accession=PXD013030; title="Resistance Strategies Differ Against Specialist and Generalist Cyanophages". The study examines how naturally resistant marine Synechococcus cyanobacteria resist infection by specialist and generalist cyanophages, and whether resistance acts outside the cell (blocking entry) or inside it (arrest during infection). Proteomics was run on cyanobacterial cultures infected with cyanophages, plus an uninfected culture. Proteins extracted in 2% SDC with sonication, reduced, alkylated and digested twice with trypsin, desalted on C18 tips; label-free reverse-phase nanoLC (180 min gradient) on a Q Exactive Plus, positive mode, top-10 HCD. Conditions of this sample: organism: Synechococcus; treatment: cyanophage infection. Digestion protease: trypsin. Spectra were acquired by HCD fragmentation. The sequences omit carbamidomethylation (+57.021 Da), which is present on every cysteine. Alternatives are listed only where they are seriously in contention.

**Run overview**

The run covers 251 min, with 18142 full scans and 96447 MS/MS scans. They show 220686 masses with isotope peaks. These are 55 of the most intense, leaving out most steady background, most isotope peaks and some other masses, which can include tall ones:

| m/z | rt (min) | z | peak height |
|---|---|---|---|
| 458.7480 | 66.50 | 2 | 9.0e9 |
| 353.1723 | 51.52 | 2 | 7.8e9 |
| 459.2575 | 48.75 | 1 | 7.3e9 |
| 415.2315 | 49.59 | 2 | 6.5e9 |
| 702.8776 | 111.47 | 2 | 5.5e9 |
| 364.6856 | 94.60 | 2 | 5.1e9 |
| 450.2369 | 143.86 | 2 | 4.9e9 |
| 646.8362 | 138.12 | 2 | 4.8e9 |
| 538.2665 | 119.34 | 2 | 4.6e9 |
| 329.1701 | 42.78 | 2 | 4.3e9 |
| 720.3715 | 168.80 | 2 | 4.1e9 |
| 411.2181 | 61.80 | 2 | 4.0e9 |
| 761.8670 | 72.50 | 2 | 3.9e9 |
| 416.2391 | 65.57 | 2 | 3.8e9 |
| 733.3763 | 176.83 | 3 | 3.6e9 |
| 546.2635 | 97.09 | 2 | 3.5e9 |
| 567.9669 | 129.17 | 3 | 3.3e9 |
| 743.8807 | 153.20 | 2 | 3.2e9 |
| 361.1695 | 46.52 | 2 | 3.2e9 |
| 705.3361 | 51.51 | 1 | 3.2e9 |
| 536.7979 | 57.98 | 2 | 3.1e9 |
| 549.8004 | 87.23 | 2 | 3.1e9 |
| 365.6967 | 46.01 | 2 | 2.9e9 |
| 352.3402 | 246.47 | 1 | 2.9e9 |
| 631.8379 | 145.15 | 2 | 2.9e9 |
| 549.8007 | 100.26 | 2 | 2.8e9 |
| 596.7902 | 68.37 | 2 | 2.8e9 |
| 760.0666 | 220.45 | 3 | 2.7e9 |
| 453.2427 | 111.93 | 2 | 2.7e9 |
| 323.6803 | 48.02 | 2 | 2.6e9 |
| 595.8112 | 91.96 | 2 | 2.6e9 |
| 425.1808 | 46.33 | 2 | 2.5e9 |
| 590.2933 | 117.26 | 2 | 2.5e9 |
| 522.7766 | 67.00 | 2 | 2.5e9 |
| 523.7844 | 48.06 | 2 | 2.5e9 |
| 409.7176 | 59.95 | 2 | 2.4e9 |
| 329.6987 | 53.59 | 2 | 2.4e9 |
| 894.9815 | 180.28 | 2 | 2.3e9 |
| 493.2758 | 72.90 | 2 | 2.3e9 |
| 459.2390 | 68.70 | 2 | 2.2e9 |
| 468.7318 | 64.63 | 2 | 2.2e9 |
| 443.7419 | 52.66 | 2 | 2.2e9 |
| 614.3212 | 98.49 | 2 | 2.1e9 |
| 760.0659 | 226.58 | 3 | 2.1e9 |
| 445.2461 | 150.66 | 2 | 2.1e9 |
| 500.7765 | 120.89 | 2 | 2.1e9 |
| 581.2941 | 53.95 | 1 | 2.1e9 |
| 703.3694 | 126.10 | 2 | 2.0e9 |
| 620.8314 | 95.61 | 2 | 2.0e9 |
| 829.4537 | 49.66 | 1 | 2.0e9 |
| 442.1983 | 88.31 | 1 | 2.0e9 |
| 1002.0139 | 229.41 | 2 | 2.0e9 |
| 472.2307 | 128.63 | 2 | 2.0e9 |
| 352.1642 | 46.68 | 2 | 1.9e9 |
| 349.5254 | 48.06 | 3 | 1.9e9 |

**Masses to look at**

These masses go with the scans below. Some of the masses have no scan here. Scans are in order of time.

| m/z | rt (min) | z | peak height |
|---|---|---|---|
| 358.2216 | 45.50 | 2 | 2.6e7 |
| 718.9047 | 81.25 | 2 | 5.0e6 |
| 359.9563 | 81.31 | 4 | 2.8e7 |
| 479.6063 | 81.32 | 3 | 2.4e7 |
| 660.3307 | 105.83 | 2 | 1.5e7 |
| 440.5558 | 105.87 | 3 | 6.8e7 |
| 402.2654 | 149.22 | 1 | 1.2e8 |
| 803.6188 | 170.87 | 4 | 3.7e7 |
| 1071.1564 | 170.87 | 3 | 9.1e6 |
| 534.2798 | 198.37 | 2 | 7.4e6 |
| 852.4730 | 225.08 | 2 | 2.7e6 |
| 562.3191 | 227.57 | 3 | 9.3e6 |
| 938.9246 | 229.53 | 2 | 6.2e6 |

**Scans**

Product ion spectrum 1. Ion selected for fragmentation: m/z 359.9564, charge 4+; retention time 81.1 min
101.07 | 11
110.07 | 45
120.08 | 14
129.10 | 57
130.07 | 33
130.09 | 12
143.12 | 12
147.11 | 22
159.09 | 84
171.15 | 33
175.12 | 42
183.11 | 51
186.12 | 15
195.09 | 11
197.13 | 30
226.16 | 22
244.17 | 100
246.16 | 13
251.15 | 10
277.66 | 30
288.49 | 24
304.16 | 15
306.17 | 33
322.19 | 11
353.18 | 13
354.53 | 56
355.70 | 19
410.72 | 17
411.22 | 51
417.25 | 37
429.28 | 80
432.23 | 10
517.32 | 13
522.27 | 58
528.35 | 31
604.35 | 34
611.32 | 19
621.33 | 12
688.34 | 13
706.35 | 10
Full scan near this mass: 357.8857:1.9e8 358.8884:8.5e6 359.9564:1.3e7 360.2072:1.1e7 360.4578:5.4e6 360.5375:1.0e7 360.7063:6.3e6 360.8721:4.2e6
What it could be:
- QVIHGTSWVGKPK, strong, 90%
Peak annotations: 101.07 -> a1 | 110.07 -> imm H | 129.10 -> y1-H2O | 130.09 -> y1-NH3 | 147.11 -> y1 | 159.09 -> imm W | 226.16 -> y2-H2O | 244.17 -> y2 | 353.18 -> b7-H2O++ | 355.70 -> precursor-NH3++++ | 429.28 -> y4 | 528.35 -> y5 | 706.35 -> b7-NH3

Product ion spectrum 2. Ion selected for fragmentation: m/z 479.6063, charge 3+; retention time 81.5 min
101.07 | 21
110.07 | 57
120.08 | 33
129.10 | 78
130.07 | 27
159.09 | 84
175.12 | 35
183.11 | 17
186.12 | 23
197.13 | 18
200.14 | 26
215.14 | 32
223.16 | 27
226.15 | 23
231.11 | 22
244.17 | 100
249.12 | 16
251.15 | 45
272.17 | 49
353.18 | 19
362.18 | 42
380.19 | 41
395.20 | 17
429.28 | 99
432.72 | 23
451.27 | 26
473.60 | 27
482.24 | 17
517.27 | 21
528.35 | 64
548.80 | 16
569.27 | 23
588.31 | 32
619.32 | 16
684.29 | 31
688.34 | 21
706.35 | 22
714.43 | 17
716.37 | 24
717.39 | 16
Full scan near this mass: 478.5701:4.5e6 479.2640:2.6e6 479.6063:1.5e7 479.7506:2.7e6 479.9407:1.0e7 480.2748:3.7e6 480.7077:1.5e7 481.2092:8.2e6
The same neutral mass as scan 1, at another charge and at about the same time. Recurring here: scan 1's y2, y4 and y5.
What it could be:
- QVIHGTSWVGKPK, strong, 90%
Peak annotations: 101.07 -> a1 | 110.07 -> imm H | 129.10 -> y1-H2O | 159.09 -> imm W | 186.12 -> internal-GK | 200.14 -> a2 | 223.16 -> internal-IH-CO | 226.15 -> y2-H2O | 244.17 -> y2 | 251.15 -> internal-IH | 353.18 -> b7-H2O++ | 429.28 -> y4 | 473.60 -> precursor-H2O+++ | 528.35 -> y5 | 548.80 -> y10++ | 619.32 -> b6-NH3 | 706.35 -> b7-NH3 | 714.43 -> y6

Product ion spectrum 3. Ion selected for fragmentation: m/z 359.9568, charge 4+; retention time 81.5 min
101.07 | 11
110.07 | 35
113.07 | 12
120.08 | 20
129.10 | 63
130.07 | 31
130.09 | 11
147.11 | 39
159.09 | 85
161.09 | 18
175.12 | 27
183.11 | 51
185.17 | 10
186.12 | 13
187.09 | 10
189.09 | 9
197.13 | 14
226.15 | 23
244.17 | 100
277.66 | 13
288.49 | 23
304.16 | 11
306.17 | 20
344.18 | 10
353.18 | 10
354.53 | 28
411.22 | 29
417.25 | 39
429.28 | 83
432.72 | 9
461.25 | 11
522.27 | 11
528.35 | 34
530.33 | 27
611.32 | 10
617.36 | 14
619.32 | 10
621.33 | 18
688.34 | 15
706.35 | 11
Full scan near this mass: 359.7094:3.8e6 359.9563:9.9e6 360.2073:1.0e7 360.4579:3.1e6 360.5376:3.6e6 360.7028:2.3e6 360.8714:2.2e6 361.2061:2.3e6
Same neutral mass as scan 2, at another charge and at about the same time. Shared peaks include scan 2's y2, y4 and y5.
What it could be:
- QVIHGTSWVGKPK, strong, 90%
Peak annotations: 101.07 -> a1 | 110.07 -> imm H | 129.10 -> y1-H2O | 130.09 -> y1-NH3 | 147.11 -> y1 | 159.09 -> imm W | 161.09 -> internal-TS-CO | 186.12 -> internal-GK | 189.09 -> internal-TS | 226.15 -> y2-H2O | 244.17 -> y2 | 353.18 -> b7-H2O++ | 429.28 -> y4 | 461.25 -> b4-NH3 | 528.35 -> y5 | 619.32 -> b6-NH3 | 706.35 -> b7-NH3

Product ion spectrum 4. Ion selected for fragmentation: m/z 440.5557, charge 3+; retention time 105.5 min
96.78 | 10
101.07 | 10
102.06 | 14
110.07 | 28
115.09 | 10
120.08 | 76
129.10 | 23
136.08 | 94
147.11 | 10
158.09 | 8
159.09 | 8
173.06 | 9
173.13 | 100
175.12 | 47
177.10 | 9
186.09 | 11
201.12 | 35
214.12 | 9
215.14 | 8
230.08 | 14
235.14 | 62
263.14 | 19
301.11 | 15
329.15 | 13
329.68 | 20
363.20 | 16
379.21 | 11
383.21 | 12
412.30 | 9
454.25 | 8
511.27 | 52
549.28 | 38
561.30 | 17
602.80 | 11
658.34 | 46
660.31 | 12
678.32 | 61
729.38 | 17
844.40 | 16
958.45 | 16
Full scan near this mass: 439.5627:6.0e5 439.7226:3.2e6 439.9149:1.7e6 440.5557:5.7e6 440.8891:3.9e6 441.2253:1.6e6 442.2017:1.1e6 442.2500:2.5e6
What it could be:
- VYVNDAFGAAHR, very strong, 99%
Peak annotations: 110.07 -> imm H | 120.08 -> imm F | 136.08 -> imm Y | 158.09 -> y1-NH3 | 175.12 -> y1 | 214.12 -> internal-VN | 230.08 -> internal-ND | 235.14 -> a2 | 263.14 -> b2 | 301.11 -> internal-NDA | 329.15 -> internal-VND | 329.68 -> y6++ | 383.21 -> y3 | 454.25 -> y4 | 511.27 -> y5 | 658.34 -> y6 | 729.38 -> y7 | 844.40 -> y8 | 958.45 -> y9

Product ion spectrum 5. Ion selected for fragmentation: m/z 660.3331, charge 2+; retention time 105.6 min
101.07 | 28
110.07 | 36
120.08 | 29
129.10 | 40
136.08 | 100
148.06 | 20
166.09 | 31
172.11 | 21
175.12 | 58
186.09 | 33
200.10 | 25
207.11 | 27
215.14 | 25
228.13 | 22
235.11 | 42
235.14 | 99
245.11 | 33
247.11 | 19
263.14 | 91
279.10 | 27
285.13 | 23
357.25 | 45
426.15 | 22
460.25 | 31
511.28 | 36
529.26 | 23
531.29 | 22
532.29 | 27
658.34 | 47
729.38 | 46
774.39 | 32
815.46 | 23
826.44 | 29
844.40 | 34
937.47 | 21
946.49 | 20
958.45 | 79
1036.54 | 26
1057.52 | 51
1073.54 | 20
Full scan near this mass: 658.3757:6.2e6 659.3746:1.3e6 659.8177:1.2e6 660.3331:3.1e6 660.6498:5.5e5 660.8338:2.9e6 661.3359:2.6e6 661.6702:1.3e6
The same neutral mass as scan 4, at another charge and at about the same time. Recurring here: scan 4's b2, y1, y5, y6, y7, y8 and y9.
What it could be:
- VYVNDAFGAAHR, very strong, 99%
Peak annotations: 110.07 -> imm H | 120.08 -> imm F | 136.08 -> imm Y | 175.12 -> y1 | 200.10 -> internal-GAA | 235.14 -> a2 | 263.14 -> b2 | 511.28 -> y5 | 529.26 -> y10++ | 658.34 -> y6 | 729.38 -> y7 | 844.40 -> y8 | 958.45 -> y9 | 1057.52 -> y10

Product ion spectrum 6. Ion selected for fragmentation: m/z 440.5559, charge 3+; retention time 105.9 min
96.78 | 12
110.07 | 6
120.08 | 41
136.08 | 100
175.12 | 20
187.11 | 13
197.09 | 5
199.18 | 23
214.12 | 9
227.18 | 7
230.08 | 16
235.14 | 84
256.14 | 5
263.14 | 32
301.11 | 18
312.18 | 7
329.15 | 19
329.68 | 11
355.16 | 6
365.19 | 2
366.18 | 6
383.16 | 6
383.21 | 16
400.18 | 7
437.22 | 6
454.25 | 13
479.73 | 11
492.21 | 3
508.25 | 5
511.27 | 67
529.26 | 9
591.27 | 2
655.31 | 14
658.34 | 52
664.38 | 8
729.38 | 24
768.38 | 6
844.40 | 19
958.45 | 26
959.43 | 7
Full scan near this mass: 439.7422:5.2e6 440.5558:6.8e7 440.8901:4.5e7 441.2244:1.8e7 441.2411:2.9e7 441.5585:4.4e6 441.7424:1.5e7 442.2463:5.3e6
Same precursor as scan 4 and at about the same time. The peaks in common include scan 4's y3, y4, y5, y6, y6++, y7, y8 and y9.
What it could be:
- VYVNDAFGAAHR, very strong, 99%
Peak annotations: 110.07 -> imm H | 120.08 -> imm F | 136.08 -> imm Y | 175.12 -> y1 | 214.12 -> internal-VN | 230.08 -> internal-ND | 235.14 -> a2 | 256.14 -> y5++ | 263.14 -> b2 | 301.11 -> internal-NDA | 312.18 -> y2 | 329.15 -> internal-VND | 329.68 -> y6++ | 365.19 -> y7++ | 383.21 -> y3 | 400.18 -> internal-VNDA | 454.25 -> y4 | 479.73 -> y9++ | 492.21 -> internal-YVND | 511.27 -> y5 | 529.26 -> y10++ | 591.27 -> b5 | 658.34 -> y6 | 729.38 -> y7 | 844.40 -> y8 | 958.45 -> y9

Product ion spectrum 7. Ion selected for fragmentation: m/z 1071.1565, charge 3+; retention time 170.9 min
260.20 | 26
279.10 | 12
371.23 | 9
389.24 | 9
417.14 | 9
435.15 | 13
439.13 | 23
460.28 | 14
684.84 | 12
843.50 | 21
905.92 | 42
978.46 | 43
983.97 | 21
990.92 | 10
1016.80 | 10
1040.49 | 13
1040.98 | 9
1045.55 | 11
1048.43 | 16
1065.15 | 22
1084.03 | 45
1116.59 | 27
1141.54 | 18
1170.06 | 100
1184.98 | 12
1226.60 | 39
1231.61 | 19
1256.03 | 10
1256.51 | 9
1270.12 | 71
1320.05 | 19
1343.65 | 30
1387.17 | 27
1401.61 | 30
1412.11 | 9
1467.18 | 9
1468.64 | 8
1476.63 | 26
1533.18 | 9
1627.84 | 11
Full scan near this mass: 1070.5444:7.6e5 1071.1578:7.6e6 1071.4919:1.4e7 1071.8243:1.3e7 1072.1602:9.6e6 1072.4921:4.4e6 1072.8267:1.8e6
What it could be:
- YDCSFSLGDSLRPGCQHDASDAAQLAELK, very strong, 99%
Peak annotations: 260.20 -> y2 | 279.10 -> b2 | 371.23 -> y3-H2O | 389.24 -> y3 | 439.13 -> b3 | 460.28 -> y4 | 684.84 -> y13++ | 843.50 -> y8 | 905.92 -> y17++ | 978.46 -> y27+++ | 983.97 -> y18++ | 990.92 -> b17++ | 1016.80 -> y28+++ | 1045.55 -> y10 | 1048.43 -> b18++ | 1065.15 -> precursor-H2O+++ | 1084.03 -> y20++ | 1116.59 -> y11 | 1141.54 -> y21++ | 1170.06 -> y22++ | 1184.98 -> b21++ | 1226.60 -> y23++ | 1231.61 -> y12 | 1256.03 -> b23++ | 1270.12 -> y24++ | 1320.05 -> b24++ | 1343.65 -> y25++ | 1387.17 -> y26++ | 1401.61 -> b12 | 1412.11 -> b26++ | 1467.18 -> y27++ | 1476.63 -> b27++ | 1533.18 -> b28++

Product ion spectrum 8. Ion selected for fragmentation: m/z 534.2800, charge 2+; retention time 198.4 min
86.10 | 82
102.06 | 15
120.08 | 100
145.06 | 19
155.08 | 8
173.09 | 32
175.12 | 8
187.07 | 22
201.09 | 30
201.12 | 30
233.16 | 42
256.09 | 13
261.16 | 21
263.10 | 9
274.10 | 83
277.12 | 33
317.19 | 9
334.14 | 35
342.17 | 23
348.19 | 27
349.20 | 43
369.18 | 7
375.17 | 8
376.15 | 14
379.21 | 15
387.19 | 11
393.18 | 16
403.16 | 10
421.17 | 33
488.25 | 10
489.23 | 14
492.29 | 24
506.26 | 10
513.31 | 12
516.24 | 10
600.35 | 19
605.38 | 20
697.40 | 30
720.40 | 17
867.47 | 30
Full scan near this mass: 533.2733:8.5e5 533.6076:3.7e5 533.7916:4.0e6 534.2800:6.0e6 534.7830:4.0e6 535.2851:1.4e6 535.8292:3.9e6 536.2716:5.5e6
What it could be:
- AEFDILFGR, very strong, 98%
Peak annotations: 86.10 -> imm L/I | 102.06 -> imm E | 120.08 -> imm F | 173.09 -> a2 | 175.12 -> y1 | 201.09 -> b2 | 379.21 -> y3 | 492.29 -> y4 | 605.38 -> y5 | 720.40 -> y6 | 867.47 -> y7

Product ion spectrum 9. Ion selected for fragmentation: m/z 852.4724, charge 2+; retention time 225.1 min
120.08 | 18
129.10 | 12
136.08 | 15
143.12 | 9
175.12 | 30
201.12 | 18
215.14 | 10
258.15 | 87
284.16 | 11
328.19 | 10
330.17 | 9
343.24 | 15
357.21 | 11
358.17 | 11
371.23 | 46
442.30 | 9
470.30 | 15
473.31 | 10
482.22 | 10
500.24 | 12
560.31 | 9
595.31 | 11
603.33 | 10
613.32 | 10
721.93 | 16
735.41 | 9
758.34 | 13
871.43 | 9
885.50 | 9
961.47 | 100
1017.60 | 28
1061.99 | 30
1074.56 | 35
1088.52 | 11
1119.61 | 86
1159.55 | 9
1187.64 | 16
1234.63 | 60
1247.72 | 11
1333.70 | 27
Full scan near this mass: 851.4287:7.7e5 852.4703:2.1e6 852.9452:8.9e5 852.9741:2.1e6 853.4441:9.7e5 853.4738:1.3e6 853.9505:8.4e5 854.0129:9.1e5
What it could be:
- TGVLVDPSSLFDVQVK, strong, 90%
Peak annotations: 120.08 -> imm F | 129.10 -> y1-H2O | 201.12 -> internal-SL | 258.15 -> b3 | 328.19 -> internal-LVD | 343.24 -> a4 | 357.21 -> y3-NH3 | 371.23 -> b4 | 442.30 -> a5 | 470.30 -> b5 | 473.31 -> y4 | 560.31 -> y10++ | 735.41 -> y6 | 1119.61 -> y10 | 1234.63 -> y11 | 1333.70 -> y12

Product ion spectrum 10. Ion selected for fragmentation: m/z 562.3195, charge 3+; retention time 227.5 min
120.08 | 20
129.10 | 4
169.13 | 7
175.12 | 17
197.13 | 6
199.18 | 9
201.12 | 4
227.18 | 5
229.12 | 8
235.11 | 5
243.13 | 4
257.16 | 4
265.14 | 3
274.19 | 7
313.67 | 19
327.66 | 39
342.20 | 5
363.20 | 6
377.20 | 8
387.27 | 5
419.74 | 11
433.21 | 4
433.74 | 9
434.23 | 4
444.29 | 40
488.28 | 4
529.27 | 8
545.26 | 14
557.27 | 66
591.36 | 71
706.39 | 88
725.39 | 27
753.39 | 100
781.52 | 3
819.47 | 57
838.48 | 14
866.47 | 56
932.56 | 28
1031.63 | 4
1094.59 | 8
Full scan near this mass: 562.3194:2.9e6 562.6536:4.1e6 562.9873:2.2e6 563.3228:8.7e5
What it could be: no confident match

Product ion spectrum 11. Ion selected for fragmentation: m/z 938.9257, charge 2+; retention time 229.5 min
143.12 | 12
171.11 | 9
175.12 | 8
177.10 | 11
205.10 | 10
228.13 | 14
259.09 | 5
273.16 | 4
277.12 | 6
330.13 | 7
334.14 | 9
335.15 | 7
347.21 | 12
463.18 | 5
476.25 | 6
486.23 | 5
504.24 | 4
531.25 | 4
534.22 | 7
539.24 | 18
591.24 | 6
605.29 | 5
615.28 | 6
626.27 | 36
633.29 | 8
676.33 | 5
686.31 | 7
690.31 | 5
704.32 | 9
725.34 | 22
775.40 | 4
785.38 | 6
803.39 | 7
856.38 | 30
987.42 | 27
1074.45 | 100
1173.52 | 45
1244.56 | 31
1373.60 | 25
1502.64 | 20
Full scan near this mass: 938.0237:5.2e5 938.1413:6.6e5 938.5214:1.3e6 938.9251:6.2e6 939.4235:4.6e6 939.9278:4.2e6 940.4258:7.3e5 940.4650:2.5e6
What it could be:
- GIGFEEAVSMMVSGFCR, very strong, 99%
Peak annotations: 143.12 -> a2 | 171.11 -> b2 | 175.12 -> y1 | 177.10 -> internal-GF-CO | 205.10 -> internal-GF | 228.13 -> b3 | 259.09 -> internal-EE | 277.12 -> internal-FE | 330.13 -> internal-EEA | 334.14 -> internal-GFE | 335.15 -> y2 | 463.18 -> internal-GFEE | 476.25 -> a5 | 486.23 -> b5-H2O | 504.24 -> b5 | 539.24 -> y4 | 605.29 -> a6 | 615.28 -> b6-H2O | 626.27 -> y5 | 633.29 -> b6 | 676.33 -> a7 | 686.31 -> b7-H2O | 704.32 -> b7 | 725.34 -> y6 | 775.40 -> a8 | 785.38 -> b8-H2O | 803.39 -> b8 | 856.38 -> y7 | 987.42 -> y8 | 1074.45 -> y9 | 1173.52 -> y10 | 1244.56 -> y11 | 1373.60 -> y12 | 1502.64 -> y13

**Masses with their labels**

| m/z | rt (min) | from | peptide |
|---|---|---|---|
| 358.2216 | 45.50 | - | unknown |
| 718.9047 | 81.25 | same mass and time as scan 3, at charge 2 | QVIHGTSWVGKPK |
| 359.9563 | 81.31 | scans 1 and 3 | QVIHGTSWVGKPK |
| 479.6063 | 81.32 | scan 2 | QVIHGTSWVGKPK |
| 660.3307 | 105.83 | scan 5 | VYVNDAFGAAHR |
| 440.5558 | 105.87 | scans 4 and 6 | VYVNDAFGAAHR |
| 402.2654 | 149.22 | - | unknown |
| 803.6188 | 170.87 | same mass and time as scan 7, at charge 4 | YDCSFSLGDSLRPGCQHDASDAAQLAELK |
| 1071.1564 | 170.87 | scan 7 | YDCSFSLGDSLRPGCQHDASDAAQLAELK |
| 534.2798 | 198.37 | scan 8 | AEFDILFGR |
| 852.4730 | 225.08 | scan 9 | TGVLVDPSSLFDVQVK |
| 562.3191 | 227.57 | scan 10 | unknown |
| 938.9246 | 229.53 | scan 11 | GIGFEEAVSMMVSGFCR |